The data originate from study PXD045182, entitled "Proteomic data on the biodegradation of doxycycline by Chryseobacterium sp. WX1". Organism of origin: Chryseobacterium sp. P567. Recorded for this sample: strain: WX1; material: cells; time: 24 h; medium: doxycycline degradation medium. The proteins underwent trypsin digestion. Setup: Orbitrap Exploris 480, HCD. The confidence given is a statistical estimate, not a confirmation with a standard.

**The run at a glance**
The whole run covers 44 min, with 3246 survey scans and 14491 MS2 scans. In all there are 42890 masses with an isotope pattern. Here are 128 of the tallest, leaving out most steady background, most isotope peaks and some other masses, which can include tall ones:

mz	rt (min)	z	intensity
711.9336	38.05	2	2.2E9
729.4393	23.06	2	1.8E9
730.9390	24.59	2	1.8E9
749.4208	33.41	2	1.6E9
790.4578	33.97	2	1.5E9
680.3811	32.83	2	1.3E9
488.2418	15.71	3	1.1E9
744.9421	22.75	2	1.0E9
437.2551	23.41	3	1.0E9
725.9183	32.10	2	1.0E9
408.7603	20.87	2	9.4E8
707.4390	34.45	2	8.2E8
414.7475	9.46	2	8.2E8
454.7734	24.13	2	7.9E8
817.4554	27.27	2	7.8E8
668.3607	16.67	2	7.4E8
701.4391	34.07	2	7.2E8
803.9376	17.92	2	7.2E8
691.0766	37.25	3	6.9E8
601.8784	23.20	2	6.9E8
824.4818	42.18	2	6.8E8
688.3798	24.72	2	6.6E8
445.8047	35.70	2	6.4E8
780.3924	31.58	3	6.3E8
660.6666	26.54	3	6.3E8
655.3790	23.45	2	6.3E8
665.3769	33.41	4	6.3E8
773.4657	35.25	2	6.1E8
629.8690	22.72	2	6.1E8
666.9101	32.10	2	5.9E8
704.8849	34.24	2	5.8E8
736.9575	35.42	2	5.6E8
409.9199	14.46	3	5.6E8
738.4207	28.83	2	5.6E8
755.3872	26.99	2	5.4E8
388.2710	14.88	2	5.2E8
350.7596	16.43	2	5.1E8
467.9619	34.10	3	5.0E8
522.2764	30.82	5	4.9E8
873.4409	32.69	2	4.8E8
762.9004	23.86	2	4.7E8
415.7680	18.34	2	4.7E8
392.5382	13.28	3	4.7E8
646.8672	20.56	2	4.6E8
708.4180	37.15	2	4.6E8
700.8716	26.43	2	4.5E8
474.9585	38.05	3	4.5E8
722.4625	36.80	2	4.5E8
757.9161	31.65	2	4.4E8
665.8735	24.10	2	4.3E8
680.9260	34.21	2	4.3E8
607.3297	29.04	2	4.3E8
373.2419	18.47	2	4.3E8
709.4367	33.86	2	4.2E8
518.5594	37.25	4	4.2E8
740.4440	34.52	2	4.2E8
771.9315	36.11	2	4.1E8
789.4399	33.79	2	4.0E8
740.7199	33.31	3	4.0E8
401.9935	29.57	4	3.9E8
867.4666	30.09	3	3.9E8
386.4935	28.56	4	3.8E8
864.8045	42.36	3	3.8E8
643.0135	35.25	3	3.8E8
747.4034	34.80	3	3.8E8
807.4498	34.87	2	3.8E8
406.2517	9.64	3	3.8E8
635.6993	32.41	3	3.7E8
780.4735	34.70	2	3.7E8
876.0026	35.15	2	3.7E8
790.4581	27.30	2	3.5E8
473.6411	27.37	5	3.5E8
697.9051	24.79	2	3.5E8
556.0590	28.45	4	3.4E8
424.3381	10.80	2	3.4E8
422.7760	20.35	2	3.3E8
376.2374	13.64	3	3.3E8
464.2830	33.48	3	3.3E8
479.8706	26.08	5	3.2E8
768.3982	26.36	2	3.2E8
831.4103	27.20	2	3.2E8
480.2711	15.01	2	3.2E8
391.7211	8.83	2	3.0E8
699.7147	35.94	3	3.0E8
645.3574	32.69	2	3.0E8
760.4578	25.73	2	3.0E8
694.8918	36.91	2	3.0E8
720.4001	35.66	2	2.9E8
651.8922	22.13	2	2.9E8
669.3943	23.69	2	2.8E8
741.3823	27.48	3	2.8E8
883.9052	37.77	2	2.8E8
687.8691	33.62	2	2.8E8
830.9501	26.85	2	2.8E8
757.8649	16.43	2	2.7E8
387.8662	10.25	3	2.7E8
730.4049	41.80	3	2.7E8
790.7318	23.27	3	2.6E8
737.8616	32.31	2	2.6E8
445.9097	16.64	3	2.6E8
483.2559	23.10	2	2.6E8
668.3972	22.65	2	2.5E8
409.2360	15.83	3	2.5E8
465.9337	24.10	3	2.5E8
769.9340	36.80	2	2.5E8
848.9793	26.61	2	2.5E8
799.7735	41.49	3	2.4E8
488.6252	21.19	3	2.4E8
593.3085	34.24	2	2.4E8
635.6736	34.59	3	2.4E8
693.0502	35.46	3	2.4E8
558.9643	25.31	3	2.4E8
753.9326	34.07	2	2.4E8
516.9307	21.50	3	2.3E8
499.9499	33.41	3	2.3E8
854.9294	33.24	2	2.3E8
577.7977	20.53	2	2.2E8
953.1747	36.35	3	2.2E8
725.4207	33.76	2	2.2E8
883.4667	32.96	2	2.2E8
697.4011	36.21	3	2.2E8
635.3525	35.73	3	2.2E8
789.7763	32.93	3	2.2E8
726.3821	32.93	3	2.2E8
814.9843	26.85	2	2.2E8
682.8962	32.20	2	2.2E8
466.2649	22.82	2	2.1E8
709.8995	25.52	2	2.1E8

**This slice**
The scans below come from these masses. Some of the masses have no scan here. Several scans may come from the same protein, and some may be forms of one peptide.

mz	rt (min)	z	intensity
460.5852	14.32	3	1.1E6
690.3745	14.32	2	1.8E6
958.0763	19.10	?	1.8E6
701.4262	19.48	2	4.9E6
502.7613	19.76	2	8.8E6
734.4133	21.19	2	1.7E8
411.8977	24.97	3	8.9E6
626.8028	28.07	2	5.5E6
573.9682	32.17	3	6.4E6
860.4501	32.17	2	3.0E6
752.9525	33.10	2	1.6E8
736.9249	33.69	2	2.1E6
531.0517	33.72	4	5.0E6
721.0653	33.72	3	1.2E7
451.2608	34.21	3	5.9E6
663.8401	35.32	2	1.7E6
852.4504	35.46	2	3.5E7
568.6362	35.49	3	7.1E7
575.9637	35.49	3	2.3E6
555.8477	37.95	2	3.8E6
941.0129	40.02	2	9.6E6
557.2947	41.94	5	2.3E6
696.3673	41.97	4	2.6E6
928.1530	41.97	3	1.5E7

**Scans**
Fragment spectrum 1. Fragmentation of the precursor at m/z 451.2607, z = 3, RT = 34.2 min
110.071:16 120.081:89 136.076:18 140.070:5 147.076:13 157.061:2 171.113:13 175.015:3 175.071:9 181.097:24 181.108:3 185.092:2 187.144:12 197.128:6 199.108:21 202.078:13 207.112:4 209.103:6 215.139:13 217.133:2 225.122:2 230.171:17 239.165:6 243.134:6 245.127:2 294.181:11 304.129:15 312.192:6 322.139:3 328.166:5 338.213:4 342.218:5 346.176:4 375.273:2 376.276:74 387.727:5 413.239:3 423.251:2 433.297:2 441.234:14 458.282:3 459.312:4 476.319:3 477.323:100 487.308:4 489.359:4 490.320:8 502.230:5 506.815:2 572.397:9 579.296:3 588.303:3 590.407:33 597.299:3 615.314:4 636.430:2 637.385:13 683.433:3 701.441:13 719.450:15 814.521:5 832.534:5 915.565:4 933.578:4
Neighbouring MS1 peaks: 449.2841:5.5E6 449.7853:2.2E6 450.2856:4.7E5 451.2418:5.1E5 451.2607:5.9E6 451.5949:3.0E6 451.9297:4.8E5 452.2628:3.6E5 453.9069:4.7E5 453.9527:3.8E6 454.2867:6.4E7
Top hit: SSFPTLELTK(tmt), almost certain
Source protein: 3-hydroxyacyl-CoA dehydrogenase/enoyl-CoA hydratase family protein (EU348_21955, A0A411DTQ5, Chryseobacterium indologenes)
Identified fragments: 120.081 = imm(F), 147.076 = a2, 157.061 = b2-H2O, 171.113 = internal-PT-CO, 175.071 = b2, 181.097 = internal-PT-H2O, 187.144 = internal-TL-CO, 197.128 = internal-TL-H2O, 199.108 = internal-PT, 215.139 = internal-TL, 217.133 = internal-FP-CO, 225.122 = internal-LE-H2O, 230.171 = cleaved tag, 239.165 = y2^2, 243.134 = internal-LE, 245.127 = internal-FP, 294.181 = internal-PTL-H2O, 304.129 = b3-H2O, 312.192 = internal-PTL, 322.139 = b3, 328.166 = internal-FPT-H2O, 346.176 = internal-FPT, 376.276 = y1, 441.234 = internal-PTLE, 459.312 = y2-H2O, 477.323 = y2, 502.230 = b5-H2O, 506.815 = y7-H2O^2, 572.397 = y3-H2O, 590.407 = y3, 615.314 = b6-H2O, 701.441 = y4-H2O, 719.450 = y4, 814.521 = y5-H2O, 832.534 = y5, 915.565 = y6-H2O, 933.578 = y6

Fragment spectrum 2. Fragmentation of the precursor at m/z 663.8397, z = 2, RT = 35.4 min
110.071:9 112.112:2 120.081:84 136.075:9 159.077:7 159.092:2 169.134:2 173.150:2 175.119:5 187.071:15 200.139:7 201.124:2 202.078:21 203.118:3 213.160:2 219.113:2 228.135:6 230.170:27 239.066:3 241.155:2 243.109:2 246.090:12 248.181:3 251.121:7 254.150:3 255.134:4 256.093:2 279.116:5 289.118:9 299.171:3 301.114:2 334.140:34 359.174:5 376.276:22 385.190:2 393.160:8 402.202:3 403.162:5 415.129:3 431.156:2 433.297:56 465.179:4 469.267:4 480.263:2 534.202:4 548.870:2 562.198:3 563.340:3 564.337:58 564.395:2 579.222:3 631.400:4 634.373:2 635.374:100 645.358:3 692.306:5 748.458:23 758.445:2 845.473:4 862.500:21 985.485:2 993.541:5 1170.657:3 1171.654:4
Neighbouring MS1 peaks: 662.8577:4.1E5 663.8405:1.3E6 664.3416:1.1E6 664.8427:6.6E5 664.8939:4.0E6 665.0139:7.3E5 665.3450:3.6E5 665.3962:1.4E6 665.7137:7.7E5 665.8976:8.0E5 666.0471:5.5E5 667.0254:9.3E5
Top hit: DAFMNIAMGK(tmt), almost certain
Source protein: 3-hydroxyacyl-CoA dehydrogenase/enoyl-CoA hydratase family protein (EU348_21955, A0A411DTQ5, Chryseobacterium indologenes)
Identified fragments: 120.081 = imm(F), 159.077 = a2, 187.071 = b2, 200.139 = internal-NI-CO, 219.113 = internal-AF, 228.135 = internal-NI, 230.170 = cleaved tag, 246.090 = internal-MN, 251.121 = internal-FM-CO, 279.116 = internal-FM, 299.171 = internal-NIA, 334.140 = b3, 359.174 = internal-MNI, 376.276 = y1, 393.160 = internal-FMN, 433.297 = y2, 465.179 = b4, 562.198 = b5-NH3, 564.337 = y3, 579.222 = b5, 635.374 = y4, 692.306 = b6, 748.458 = y5, 845.473 = y6-NH3, 862.500 = y6, 993.541 = y7

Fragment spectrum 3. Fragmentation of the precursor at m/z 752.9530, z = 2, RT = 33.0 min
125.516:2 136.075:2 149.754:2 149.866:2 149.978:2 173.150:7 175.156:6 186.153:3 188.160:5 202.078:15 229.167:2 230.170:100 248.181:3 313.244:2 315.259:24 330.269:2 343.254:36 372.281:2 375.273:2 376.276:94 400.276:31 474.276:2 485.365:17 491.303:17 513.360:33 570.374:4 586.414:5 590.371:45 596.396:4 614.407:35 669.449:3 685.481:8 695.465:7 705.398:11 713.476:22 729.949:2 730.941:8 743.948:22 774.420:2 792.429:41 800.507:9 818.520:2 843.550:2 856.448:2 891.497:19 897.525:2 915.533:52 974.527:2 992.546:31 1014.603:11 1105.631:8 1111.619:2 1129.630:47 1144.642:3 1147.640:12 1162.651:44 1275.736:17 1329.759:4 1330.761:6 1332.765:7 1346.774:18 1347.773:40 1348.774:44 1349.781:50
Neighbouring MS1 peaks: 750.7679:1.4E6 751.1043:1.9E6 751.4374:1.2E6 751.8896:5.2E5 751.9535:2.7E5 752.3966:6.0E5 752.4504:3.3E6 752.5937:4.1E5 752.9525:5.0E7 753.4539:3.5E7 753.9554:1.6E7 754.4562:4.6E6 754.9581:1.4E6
Top hit: (tmt)-LGLTVSDVDK(tmt), almost certain
Source protein: 3-hydroxyacyl-CoA dehydrogenase/enoyl-CoA hydratase family protein (EU348_21955, A0A411DTQ5, Chryseobacterium indologenes)
Identified fragments: 230.170 = cleaved tag, 315.259 = a1, 343.254 = b1, 372.281 = a2, 376.276 = y1, 400.276 = b2, 474.276 = y2-NH3, 485.365 = a3, 491.303 = y2, 513.360 = b3, 586.414 = a4, 590.371 = y3, 596.396 = b4-H2O, 614.407 = b4, 685.481 = a5, 695.465 = b5-H2O, 705.398 = y4, 713.476 = b5, 743.948 = precursor-H2O^2, 774.420 = y5-H2O, 792.429 = y5, 800.507 = b6, 891.497 = y6, 897.525 = b7-H2O, 915.533 = b7, 974.527 = y7-H2O, 992.546 = y7, 1014.603 = b8, 1105.631 = y8, 1111.619 = b9-H2O, 1129.630 = b9, 1144.642 = y9-H2O, 1162.651 = y9

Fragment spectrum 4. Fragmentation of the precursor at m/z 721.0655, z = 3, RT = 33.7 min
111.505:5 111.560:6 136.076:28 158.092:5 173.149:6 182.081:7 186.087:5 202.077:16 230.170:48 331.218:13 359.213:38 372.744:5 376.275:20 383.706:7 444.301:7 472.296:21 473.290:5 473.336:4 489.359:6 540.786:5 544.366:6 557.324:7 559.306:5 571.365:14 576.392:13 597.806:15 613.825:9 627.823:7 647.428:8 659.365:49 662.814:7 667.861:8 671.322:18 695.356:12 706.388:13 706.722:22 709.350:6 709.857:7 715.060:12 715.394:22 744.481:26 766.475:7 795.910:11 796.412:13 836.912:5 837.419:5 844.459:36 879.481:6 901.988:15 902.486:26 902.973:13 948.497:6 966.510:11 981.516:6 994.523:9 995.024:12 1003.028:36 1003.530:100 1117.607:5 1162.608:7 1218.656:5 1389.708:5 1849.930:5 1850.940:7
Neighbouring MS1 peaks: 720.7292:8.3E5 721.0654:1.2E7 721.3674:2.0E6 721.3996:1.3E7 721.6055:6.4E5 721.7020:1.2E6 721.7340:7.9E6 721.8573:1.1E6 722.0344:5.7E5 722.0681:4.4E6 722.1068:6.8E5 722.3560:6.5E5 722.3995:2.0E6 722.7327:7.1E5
Top hit: unassigned

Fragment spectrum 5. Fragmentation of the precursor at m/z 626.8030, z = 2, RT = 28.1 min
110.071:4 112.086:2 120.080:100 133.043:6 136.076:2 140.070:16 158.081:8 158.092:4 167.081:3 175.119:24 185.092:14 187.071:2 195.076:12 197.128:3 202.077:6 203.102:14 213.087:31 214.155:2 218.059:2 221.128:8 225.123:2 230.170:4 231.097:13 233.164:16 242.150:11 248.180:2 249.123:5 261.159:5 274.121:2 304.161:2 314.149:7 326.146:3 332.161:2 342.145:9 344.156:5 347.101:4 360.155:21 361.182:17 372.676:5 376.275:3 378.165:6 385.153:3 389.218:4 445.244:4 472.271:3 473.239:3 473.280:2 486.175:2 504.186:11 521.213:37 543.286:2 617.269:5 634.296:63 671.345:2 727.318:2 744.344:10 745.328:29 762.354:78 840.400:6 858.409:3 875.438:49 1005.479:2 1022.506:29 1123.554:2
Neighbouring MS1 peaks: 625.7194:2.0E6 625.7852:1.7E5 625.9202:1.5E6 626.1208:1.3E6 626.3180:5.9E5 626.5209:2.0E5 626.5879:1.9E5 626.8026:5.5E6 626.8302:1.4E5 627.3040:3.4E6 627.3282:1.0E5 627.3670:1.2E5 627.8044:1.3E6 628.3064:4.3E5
Top hit: ETFLQLC(cam)GER, almost certain
Source protein: 3-hydroxyacyl-CoA dehydrogenase/enoyl-CoA hydratase family protein (EU348_21955, A0A411DTQ5, Chryseobacterium indologenes)
Identified fragments: 112.086 = imm(R-NH3), 120.080 = imm(F), 133.043 = imm(C(cam)), 158.092 = y1-NH3, 175.119 = y1, 187.071 = internal-GE, 203.102 = a2, 213.087 = b2-H2O, 214.155 = internal-LQ-CO, 218.059 = internal-C(cam)G, 221.128 = internal-TF-CO, 231.097 = b2, 233.164 = internal-FL-CO, 242.150 = internal-LQ, 249.123 = internal-TF, 261.159 = internal-FL, 274.121 = internal-LC(cam), 304.161 = y2, 344.156 = y3-NH3, 347.101 = internal-C(cam)GE, 360.155 = b3-H2O, 361.182 = y3, 372.676 = y6-H2O^2, 378.165 = b3, 389.218 = internal-FLQ, 473.239 = b4-H2O, 504.186 = y4-NH3, 521.213 = y4, 617.269 = y5-NH3, 634.296 = y5, 744.344 = y6-H2O, 745.328 = y6-NH3, 762.354 = y6, 858.409 = y7-NH3, 875.438 = y7, 1005.479 = y8-NH3, 1022.506 = y8, 1123.554 = y9

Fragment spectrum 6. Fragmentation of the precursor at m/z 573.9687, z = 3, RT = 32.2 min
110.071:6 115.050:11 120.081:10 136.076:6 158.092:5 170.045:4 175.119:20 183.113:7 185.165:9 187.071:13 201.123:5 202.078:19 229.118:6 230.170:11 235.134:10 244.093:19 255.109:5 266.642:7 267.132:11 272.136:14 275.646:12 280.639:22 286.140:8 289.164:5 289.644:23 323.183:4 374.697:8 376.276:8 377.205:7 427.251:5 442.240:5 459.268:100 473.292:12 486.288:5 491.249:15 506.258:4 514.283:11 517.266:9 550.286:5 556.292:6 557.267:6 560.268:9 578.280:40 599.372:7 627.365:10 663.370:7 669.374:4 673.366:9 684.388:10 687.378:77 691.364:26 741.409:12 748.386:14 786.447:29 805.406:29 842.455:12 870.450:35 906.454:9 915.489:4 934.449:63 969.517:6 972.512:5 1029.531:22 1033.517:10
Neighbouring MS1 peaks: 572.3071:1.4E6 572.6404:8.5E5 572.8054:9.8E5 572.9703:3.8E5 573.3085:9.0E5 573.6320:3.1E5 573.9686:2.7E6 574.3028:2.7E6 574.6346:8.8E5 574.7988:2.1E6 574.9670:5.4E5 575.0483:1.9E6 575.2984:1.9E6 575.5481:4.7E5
Top hit: (tmt)-M(ox)NSLGGEVLDGLNR, almost certain
Source protein: 3-hydroxyacyl-CoA dehydrogenase/enoyl-CoA hydratase family protein (EU348_21955, A0A411DTQ5, Chryseobacterium indologenes)
Identified fragments: 115.050 = internal-GG, 158.092 = y1-NH3, 175.119 = y1, 183.113 = internal-SL-H2O, 187.071 = internal-GE, 201.123 = internal-SL, 229.118 = internal-EV, 230.170 = cleaved tag, 244.093 = internal-GGE, 272.136 = y2-NH3, 286.140 = internal-GEV, 289.164 = y2, 377.205 = b1, 427.251 = b2-CH4SO, 442.240 = y4-NH3, 459.268 = y4, 491.249 = b2, 514.283 = b3-CH4SO, 550.286 = a3, 557.267 = y5-NH3, 560.268 = b3-H2O, 578.280 = b3, 627.365 = b4-CH4SO, 663.370 = a4, 669.374 = y6-H2O, 684.388 = b5-CH4SO, 687.378 = y6, 691.364 = b4, 741.409 = b6-CH4SO, 748.386 = b5, 786.447 = y7, 805.406 = b6, 870.450 = b7-CH4SO, 906.454 = a7, 915.489 = y8, 934.449 = b7, 969.517 = b8-CH4SO, 972.512 = y9, 1029.531 = y10, 1033.517 = b8

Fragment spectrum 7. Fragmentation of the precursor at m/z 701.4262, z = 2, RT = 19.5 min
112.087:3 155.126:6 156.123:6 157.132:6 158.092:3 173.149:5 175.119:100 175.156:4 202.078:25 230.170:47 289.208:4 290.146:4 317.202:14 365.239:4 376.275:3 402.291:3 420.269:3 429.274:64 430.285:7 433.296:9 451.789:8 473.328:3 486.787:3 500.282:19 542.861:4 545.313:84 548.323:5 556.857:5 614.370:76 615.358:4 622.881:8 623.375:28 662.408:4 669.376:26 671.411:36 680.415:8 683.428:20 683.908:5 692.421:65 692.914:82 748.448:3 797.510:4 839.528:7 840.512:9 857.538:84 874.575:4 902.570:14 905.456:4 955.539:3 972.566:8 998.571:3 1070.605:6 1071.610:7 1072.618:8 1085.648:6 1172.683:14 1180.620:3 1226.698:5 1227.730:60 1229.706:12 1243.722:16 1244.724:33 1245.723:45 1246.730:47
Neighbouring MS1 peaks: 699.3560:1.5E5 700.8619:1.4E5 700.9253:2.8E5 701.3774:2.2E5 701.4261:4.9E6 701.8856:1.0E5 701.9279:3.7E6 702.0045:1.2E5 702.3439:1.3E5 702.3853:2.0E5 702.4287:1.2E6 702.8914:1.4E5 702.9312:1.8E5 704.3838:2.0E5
Top hit: (tmt)-SIDK(tmt)PIDR, almost certain
Source protein: 3-hydroxyacyl-CoA dehydrogenase/enoyl-CoA hydratase family protein (EU348_21955, A0A411DTQ5, Chryseobacterium indologenes)
Identified fragments: 112.087 = imm(R-NH3), 158.092 = y1-NH3, 175.119 = y1, 230.170 = cleaved tag, 289.208 = a1, 290.146 = y2, 317.202 = b1, 402.291 = a2, 420.269 = y5-H2O^2, 429.274 = y5^2, 430.285 = b2, 451.789 = b4^2, 486.787 = y6^2, 500.282 = y4, 545.313 = b3, 556.857 = b6^2, 614.370 = b7^2, 683.428 = internal-IDK(tmt)P, 692.421 = precursor-H2O^2, 692.914 = precursor-NH3^2, 839.528 = y5-H2O, 840.512 = y5-NH3, 857.538 = y5, 874.575 = a4, 902.570 = b4, 955.539 = y6-NH3, 972.566 = y6, 1085.648 = y7, 1227.730 = b7

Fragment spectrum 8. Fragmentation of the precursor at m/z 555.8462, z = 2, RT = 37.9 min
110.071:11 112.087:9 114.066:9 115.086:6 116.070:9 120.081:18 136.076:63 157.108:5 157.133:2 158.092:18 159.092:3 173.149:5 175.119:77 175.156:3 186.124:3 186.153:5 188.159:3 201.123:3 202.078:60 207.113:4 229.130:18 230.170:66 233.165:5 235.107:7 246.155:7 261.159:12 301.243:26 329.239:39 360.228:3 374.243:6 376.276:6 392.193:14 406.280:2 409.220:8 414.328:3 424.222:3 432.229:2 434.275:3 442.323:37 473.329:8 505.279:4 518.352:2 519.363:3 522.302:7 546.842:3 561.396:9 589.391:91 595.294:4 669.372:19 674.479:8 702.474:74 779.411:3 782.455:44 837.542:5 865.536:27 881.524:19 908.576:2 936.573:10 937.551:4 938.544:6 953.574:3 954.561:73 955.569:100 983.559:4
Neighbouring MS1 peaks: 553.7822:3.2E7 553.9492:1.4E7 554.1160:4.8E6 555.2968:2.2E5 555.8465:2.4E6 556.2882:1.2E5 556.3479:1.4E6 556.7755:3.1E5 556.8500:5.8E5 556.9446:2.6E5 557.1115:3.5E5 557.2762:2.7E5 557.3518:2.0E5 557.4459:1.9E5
Top hit: (tmt)-VLFIYAR, almost certain
Source protein: Hemin ABC transporter substrate-binding protein (EU348_08890, A0A411DLP3, Chryseobacterium indologenes)
Identified fragments: 112.087 = imm(R-NH3), 120.081 = imm(F), 136.076 = imm(Y), 157.108 = y1-H2O, 158.092 = y1-NH3, 175.119 = y1, 207.113 = internal-YA-CO, 229.130 = y2-NH3, 230.170 = cleaved tag, 233.165 = internal-LF-CO, 235.107 = internal-YA, 246.155 = y2, 261.159 = internal-LF, 301.243 = a1, 329.239 = b1, 374.243 = internal-LFI, 392.193 = y3-NH3, 409.220 = y3, 414.328 = a2, 424.222 = internal-FIY, 442.323 = b2, 505.279 = y4-NH3, 522.302 = y4, 546.842 = precursor-H2O^2, 561.396 = a3, 589.391 = b3, 669.372 = y5, 674.479 = a4, 702.474 = b4, 782.455 = y6, 837.542 = a5, 865.536 = b5, 908.576 = a6, 936.573 = b6

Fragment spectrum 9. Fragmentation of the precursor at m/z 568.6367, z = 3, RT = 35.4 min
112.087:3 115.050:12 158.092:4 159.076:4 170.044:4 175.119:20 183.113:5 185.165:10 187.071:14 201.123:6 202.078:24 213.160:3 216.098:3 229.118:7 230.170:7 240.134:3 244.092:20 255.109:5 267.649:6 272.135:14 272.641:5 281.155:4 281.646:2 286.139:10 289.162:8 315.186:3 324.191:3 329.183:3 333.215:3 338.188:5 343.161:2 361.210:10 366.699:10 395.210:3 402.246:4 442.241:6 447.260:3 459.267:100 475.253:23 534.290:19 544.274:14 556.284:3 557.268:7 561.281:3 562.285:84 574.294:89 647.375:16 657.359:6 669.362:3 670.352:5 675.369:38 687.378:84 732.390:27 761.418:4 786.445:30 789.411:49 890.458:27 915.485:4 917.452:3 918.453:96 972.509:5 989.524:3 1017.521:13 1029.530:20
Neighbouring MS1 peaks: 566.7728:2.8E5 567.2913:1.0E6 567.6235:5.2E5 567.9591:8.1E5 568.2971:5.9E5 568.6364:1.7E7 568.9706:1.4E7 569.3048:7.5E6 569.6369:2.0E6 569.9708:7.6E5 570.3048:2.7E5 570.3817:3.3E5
Relative to scan 6, this peptide measures about 16.00 Da lighter. Shared peaks include scan 6's y1, y2, y4, y6, y7, y8, y9 and y10. Moved by the same mass: scan 6's b1 to 361.210, b2 to 475.253, b3 to 562.285, b4 to 675.369, b5 to 732.390.
Top hit: (tmt)-MNSLGGEVLDGLNR, almost certain
Source protein: 3-hydroxyacyl-CoA dehydrogenase/enoyl-CoA hydratase family protein (EU348_21955, A0A411DTQ5, Chryseobacterium indologenes)
Identified fragments: 112.087 = imm(R-NH3), 115.050 = internal-GG, 158.092 = y1-NH3, 159.076 = internal-GE-CO, 175.119 = y1, 183.113 = internal-SL-H2O, 185.165 = internal-VL-CO, 187.071 = internal-GE, 201.123 = internal-SL, 213.160 = internal-VL, 229.118 = internal-EV, 230.170 = cleaved tag, 244.092 = internal-GGE, 272.135 = y2-NH3, 286.139 = internal-GEV, 289.162 = y2, 333.215 = a1, 343.161 = internal-GGEV, 361.210 = b1, 402.246 = y3, 442.241 = y4-NH3, 447.260 = a2, 459.267 = y4, 475.253 = b2, 534.290 = a3, 544.274 = b3-H2O, 556.284 = y5-H2O, 557.268 = y5-NH3, 562.285 = b3, 574.294 = y5, 647.375 = a4, 657.359 = b4-H2O, 669.362 = y6-H2O, 670.352 = y6-NH3, 675.369 = b4, 687.378 = y6, 732.390 = b5, 761.418 = a6, 786.445 = y7, 789.411 = b6, 890.458 = a7, 915.485 = y8, 918.453 = b7, 972.509 = y9, 989.524 = a8, 1017.521 = b8, 1029.530 = y10

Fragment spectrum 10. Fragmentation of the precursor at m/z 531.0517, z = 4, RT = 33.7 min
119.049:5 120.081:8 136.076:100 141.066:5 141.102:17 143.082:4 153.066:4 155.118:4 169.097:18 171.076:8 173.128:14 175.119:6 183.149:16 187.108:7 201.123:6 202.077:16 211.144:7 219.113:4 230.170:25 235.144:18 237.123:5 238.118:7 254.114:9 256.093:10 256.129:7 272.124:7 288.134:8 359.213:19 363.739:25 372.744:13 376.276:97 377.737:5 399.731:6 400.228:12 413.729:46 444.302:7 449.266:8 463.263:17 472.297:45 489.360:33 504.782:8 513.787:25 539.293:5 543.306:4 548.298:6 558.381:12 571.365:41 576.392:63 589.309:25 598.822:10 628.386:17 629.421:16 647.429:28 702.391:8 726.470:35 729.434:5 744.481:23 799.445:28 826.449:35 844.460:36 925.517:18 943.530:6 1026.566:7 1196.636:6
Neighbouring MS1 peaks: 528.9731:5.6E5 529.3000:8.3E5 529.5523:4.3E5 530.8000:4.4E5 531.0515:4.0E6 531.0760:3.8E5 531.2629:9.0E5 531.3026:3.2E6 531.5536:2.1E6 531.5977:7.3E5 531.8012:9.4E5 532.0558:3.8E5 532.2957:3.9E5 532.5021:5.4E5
Top hit: unassigned

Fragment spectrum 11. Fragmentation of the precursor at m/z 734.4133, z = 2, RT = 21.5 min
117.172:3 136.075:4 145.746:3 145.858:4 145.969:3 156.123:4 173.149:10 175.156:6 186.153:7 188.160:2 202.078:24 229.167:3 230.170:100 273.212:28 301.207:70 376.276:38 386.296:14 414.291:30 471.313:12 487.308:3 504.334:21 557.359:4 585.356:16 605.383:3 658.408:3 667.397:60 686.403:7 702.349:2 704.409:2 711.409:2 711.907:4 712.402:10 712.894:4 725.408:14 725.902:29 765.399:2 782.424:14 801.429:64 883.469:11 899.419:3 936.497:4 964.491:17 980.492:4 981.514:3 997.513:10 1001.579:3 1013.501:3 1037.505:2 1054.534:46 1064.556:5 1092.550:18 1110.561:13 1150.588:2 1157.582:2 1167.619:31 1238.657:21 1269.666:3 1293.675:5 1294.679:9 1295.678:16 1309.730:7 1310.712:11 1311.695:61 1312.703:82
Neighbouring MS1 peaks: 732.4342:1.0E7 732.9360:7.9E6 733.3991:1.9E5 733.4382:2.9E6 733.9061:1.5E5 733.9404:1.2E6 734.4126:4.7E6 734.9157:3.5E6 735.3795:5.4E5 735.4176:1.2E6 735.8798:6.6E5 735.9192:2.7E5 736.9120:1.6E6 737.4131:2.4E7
Top hit: (tmt)-AIGNTDYQK(tmt), almost certain
Source protein: Hemin ABC transporter substrate-binding protein (EU348_08890, A0A411DLP3, Chryseobacterium indologenes)
Identified fragments: 136.075 = imm(Y), 230.170 = cleaved tag, 273.212 = a1, 301.207 = b1, 376.276 = y1, 386.296 = a2, 414.291 = b2, 471.313 = b3, 487.308 = y2-NH3, 504.334 = y2, 557.359 = a4, 585.356 = b4, 658.408 = a5, 667.397 = y3, 686.403 = b5, 725.408 = precursor-H2O^2, 725.902 = precursor-NH3^2, 765.399 = y4-NH3, 782.424 = y4, 801.429 = b6, 883.469 = y5, 936.497 = a7, 964.491 = b7, 980.492 = y6-NH3, 997.513 = y6, 1037.505 = y7-NH3, 1054.534 = y7, 1064.556 = a8, 1092.550 = b8, 1150.588 = y8-NH3, 1167.619 = y8

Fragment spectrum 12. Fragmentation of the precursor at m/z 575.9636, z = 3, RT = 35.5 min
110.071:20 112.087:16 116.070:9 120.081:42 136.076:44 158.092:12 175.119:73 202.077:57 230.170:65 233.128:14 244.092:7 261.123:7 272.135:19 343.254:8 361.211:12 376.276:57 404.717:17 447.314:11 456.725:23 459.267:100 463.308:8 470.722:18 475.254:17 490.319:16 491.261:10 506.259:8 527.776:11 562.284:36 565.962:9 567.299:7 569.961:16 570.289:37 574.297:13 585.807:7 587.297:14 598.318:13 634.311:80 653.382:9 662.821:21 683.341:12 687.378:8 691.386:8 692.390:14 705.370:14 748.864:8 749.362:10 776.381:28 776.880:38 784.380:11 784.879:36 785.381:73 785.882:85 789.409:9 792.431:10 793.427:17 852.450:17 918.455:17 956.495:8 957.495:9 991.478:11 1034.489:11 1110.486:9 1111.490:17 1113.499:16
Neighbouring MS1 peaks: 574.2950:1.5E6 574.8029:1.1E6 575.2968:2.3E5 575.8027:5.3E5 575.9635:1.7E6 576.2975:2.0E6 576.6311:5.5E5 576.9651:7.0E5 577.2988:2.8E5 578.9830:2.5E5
Top hit: not identified

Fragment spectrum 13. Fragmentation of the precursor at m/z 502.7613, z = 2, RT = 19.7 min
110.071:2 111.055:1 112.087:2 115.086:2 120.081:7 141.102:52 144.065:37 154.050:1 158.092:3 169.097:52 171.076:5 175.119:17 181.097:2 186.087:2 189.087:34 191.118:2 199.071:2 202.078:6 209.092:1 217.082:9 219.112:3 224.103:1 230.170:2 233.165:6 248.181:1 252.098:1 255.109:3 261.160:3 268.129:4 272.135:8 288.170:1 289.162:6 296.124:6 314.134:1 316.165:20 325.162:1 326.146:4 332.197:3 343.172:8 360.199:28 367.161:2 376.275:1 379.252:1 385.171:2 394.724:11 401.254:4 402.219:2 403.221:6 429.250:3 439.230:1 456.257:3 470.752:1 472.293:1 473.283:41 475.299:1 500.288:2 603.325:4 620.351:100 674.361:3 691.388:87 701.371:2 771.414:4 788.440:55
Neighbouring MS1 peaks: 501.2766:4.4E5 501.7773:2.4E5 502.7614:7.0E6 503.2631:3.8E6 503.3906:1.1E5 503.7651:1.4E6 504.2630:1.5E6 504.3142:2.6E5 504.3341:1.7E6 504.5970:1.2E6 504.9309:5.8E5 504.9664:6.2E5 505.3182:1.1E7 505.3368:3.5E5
Top hit: DTPAFIANR, almost certain
Source protein: 3-hydroxyacyl-CoA dehydrogenase/enoyl-CoA hydratase family protein (EU348_21955, A0A411DTQ5, Chryseobacterium indologenes)
Identified fragments: 112.087 = imm(R-NH3), 120.081 = imm(F), 141.102 = internal-PA-CO, 158.092 = y1-NH3, 169.097 = internal-PA, 175.119 = y1, 186.087 = internal-AN, 189.087 = a2, 191.118 = internal-AF-CO, 199.071 = b2-H2O, 217.082 = b2, 219.112 = internal-AF, 233.165 = internal-FI-CO, 261.160 = internal-FI, 272.135 = y2-NH3, 289.162 = y2, 296.124 = b3-H2O, 314.134 = b3, 316.165 = internal-PAF, 332.197 = internal-AFI, 343.172 = y3-NH3, 360.199 = y3, 367.161 = b4-H2O, 385.171 = b4, 394.724 = y7^2, 429.250 = internal-PAFI, 456.257 = y4-NH3, 473.283 = y4, 500.288 = internal-PAFIA, 603.325 = y5-NH3, 620.351 = y5, 674.361 = y6-NH3, 691.388 = y6, 771.414 = y7-NH3, 788.440 = y7

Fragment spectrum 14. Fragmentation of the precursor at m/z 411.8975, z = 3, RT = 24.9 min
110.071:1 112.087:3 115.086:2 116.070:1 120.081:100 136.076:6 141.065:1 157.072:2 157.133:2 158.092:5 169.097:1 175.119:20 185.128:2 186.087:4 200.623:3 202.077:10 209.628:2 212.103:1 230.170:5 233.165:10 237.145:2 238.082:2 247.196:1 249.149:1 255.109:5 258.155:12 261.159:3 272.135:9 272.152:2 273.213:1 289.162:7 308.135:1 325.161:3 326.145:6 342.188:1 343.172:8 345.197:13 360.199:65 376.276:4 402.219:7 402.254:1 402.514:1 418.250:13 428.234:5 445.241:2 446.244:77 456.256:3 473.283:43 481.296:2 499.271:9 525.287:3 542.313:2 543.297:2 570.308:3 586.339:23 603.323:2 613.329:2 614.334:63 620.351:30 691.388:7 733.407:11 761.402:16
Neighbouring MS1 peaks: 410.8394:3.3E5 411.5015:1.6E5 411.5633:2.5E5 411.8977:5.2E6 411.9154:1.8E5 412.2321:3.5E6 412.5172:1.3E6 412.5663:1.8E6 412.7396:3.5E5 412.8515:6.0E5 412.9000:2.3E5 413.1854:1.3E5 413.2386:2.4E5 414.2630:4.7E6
Compared with scan 13, the neutral mass is about 229.16 Da heavier. The peaks in common include scan 13's y1, y2, y3, y4, y5 and y6. Shifted by that mass: scan 13's b2 to 446.244, b3 to 543.297, b4 to 614.334.
Top hit: (tmt)-DTPAFIANR, almost certain
Source protein: 3-hydroxyacyl-CoA dehydrogenase/enoyl-CoA hydratase family protein (EU348_21955, A0A411DTQ5, Chryseobacterium indologenes)
Identified fragments: 112.087 = imm(R-NH3), 120.081 = imm(F), 157.133 = internal-IA-CO, 158.092 = y1-NH3, 169.097 = internal-PA, 175.119 = y1, 185.128 = internal-IA, 186.087 = internal-AN, 230.170 = cleaved tag, 233.165 = internal-FI-CO, 237.145 = y4^2, 261.159 = internal-FI, 272.135 = y2-NH3, 289.162 = y2, 342.188 = y3-H2O, 343.172 = y3-NH3, 345.197 = b1, 360.199 = y3, 418.250 = a2, 428.234 = b2-H2O, 446.244 = b2, 456.256 = y4-NH3, 473.283 = y4, 525.287 = b3-H2O, 543.297 = b3, 586.339 = a4, 603.323 = y5-NH3, 614.334 = b4, 620.351 = y5, 691.388 = y6, 733.407 = a5, 761.402 = b5

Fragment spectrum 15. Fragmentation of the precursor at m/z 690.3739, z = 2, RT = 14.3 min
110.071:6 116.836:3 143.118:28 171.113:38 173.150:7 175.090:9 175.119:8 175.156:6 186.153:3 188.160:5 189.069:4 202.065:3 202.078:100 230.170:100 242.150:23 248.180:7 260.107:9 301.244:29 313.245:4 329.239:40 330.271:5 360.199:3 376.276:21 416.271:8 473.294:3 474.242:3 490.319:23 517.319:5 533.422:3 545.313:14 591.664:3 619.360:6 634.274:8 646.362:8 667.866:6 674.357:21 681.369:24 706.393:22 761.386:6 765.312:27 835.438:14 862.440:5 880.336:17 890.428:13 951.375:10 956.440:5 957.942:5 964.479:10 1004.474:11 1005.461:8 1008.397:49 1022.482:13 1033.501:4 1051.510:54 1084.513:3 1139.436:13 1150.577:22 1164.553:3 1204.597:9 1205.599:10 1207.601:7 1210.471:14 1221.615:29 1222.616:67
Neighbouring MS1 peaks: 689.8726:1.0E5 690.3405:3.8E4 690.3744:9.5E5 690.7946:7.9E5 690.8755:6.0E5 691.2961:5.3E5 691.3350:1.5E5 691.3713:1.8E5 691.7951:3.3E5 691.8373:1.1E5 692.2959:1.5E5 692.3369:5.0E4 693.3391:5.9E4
Top hit: (tmt)-VSEESENK(tmt), almost certain
Source protein: Ammonium transporter (EU348_16185, A0A411DQI9, Chryseobacterium indologenes)
Identified fragments: 230.170 = cleaved tag, 301.244 = a1, 329.239 = b1, 376.276 = y1, 416.271 = b2, 473.294 = y2-NH3, 490.319 = y2, 517.319 = a3, 545.313 = b3, 619.360 = y3, 646.362 = a4, 674.357 = b4, 681.369 = precursor-H2O^2, 706.393 = y4, 761.386 = b5, 835.438 = y5, 862.440 = a6, 890.428 = b6, 964.479 = y6, 1004.474 = b7, 1033.501 = y7-H2O, 1051.510 = y7

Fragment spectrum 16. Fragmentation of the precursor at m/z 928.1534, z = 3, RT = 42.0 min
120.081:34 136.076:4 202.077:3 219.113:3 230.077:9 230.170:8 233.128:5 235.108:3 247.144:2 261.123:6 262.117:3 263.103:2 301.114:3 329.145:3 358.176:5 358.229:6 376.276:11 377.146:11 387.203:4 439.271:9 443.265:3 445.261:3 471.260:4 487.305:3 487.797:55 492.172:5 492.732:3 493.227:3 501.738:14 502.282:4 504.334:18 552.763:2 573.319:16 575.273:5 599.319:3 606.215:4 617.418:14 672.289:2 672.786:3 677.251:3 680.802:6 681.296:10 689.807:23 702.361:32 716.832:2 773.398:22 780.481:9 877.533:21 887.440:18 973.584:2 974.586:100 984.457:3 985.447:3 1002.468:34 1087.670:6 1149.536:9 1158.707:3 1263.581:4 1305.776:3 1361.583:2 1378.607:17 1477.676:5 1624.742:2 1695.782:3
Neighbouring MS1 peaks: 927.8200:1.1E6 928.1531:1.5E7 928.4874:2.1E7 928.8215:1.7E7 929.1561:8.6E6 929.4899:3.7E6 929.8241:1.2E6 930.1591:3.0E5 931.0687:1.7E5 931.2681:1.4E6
Top hit: (tmt)-QSGAEANDFNDVFALPPYIQK(tmt), almost certain
Source protein: 3-hydroxyacyl-CoA dehydrogenase/enoyl-CoA hydratase family protein (EU348_21955, A0A411DTQ5, Chryseobacterium indologenes)
Identified fragments: 120.081 = imm(F), 136.076 = imm(Y), 219.113 = internal-FA, 230.077 = internal-ND, 230.170 = cleaved tag, 233.128 = internal-PY-CO, 235.108 = internal-DF-CO, 247.144 = internal-VF, 261.123 = internal-PY, 262.117 = internal-FN, 263.103 = internal-DF, 301.114 = internal-AND, 329.145 = internal-NDV, 358.176 = internal-PPY, 358.229 = b1, 376.276 = y1, 377.146 = internal-NDF, 439.271 = y5^2, 445.261 = b2, 471.260 = internal-LPPY, 487.305 = y2-NH3, 487.797 = y6^2, 492.172 = internal-DFND, 502.282 = b3, 504.334 = y2, 573.319 = b4, 599.319 = internal-PPYIQ, 617.418 = y3, 702.361 = b5, 773.398 = b6, 780.481 = y4, 877.533 = y5, 887.440 = b7, 974.586 = y6, 984.457 = b8-H2O, 985.447 = b8-NH3, 1002.468 = b8, 1087.670 = y7, 1149.536 = b9, 1158.707 = y8, 1263.581 = b10, 1305.776 = y9, 1361.583 = b11-NH3, 1378.607 = b11, 1477.676 = b12, 1624.742 = b13, 1695.782 = b14

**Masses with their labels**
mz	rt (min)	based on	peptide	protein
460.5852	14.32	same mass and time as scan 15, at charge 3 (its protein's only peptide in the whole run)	(tmt)-VSEESENK(tmt)	Ammonium transporter (A0A411DQI9) (rests on one peptide)
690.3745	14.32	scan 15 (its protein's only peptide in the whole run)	(tmt)-VSEESENK(tmt)	Ammonium transporter (A0A411DQI9) (rests on one peptide)
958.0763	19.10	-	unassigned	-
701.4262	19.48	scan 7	(tmt)-SIDK(tmt)PIDR	3-hydroxyacyl-CoA dehydrogenase/enoyl-CoA hydratase family protein (A0A411DTQ5)
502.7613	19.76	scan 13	DTPAFIANR	3-hydroxyacyl-CoA dehydrogenase/enoyl-CoA hydratase family protein (A0A411DTQ5)
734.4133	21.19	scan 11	(tmt)-AIGNTDYQK(tmt)	Hemin ABC transporter substrate-binding protein (A0A411DLP3)
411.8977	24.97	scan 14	(tmt)-DTPAFIANR	3-hydroxyacyl-CoA dehydrogenase/enoyl-CoA hydratase family protein (A0A411DTQ5)
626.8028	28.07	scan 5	ETFLQLC(cam)GER	3-hydroxyacyl-CoA dehydrogenase/enoyl-CoA hydratase family protein (A0A411DTQ5)
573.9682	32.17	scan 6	(tmt)-M(ox)NSLGGEVLDGLNR	3-hydroxyacyl-CoA dehydrogenase/enoyl-CoA hydratase family protein (A0A411DTQ5)
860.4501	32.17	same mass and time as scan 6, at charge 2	(tmt)-M(ox)NSLGGEVLDGLNR	3-hydroxyacyl-CoA dehydrogenase/enoyl-CoA hydratase family protein (A0A411DTQ5)
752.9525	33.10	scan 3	(tmt)-LGLTVSDVDK(tmt)	3-hydroxyacyl-CoA dehydrogenase/enoyl-CoA hydratase family protein (A0A411DTQ5)
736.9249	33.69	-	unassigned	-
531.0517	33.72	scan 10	unassigned	-
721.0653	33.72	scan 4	unassigned	-
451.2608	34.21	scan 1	SSFPTLELTK(tmt)	3-hydroxyacyl-CoA dehydrogenase/enoyl-CoA hydratase family protein (A0A411DTQ5)
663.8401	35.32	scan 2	DAFMNIAMGK(tmt)	3-hydroxyacyl-CoA dehydrogenase/enoyl-CoA hydratase family protein (A0A411DTQ5)
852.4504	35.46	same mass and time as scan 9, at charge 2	(tmt)-MNSLGGEVLDGLNR	3-hydroxyacyl-CoA dehydrogenase/enoyl-CoA hydratase family protein (A0A411DTQ5)
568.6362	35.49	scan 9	(tmt)-MNSLGGEVLDGLNR	3-hydroxyacyl-CoA dehydrogenase/enoyl-CoA hydratase family protein (A0A411DTQ5)
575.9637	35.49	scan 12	unassigned	-
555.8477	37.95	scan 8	(tmt)-VLFIYAR	Hemin ABC transporter substrate-binding protein (A0A411DLP3)
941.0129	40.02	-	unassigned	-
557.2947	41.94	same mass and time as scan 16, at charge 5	(tmt)-QSGAEANDFNDVFALPPYIQK(tmt)	3-hydroxyacyl-CoA dehydrogenase/enoyl-CoA hydratase family protein (A0A411DTQ5)
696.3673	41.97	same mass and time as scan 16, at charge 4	(tmt)-QSGAEANDFNDVFALPPYIQK(tmt)	3-hydroxyacyl-CoA dehydrogenase/enoyl-CoA hydratase family protein (A0A411DTQ5)
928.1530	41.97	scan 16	(tmt)-QSGAEANDFNDVFALPPYIQK(tmt)	3-hydroxyacyl-CoA dehydrogenase/enoyl-CoA hydratase family protein (A0A411DTQ5)

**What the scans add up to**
- Scans 1, 2, 3, 5, 6, 7, 9, 13, 14 and 16: 8 peptides of 3-hydroxyacyl-CoA dehydrogenase/enoyl-CoA hydratase family protein (EU348_21955, A0A411DTQ5, Chryseobacterium indologenes). These scans cover residues 204-212, 228-237, 271-291, 335-352, 503-516, 648-657 and 770-779 of its 797 residues.
- Scans 8 and 11: 2 peptides of Hemin ABC transporter substrate-binding protein (EU348_08890, A0A411DLP3, Chryseobacterium indologenes). These scans cover residues 145-153 and 174-180 of its 292 residues.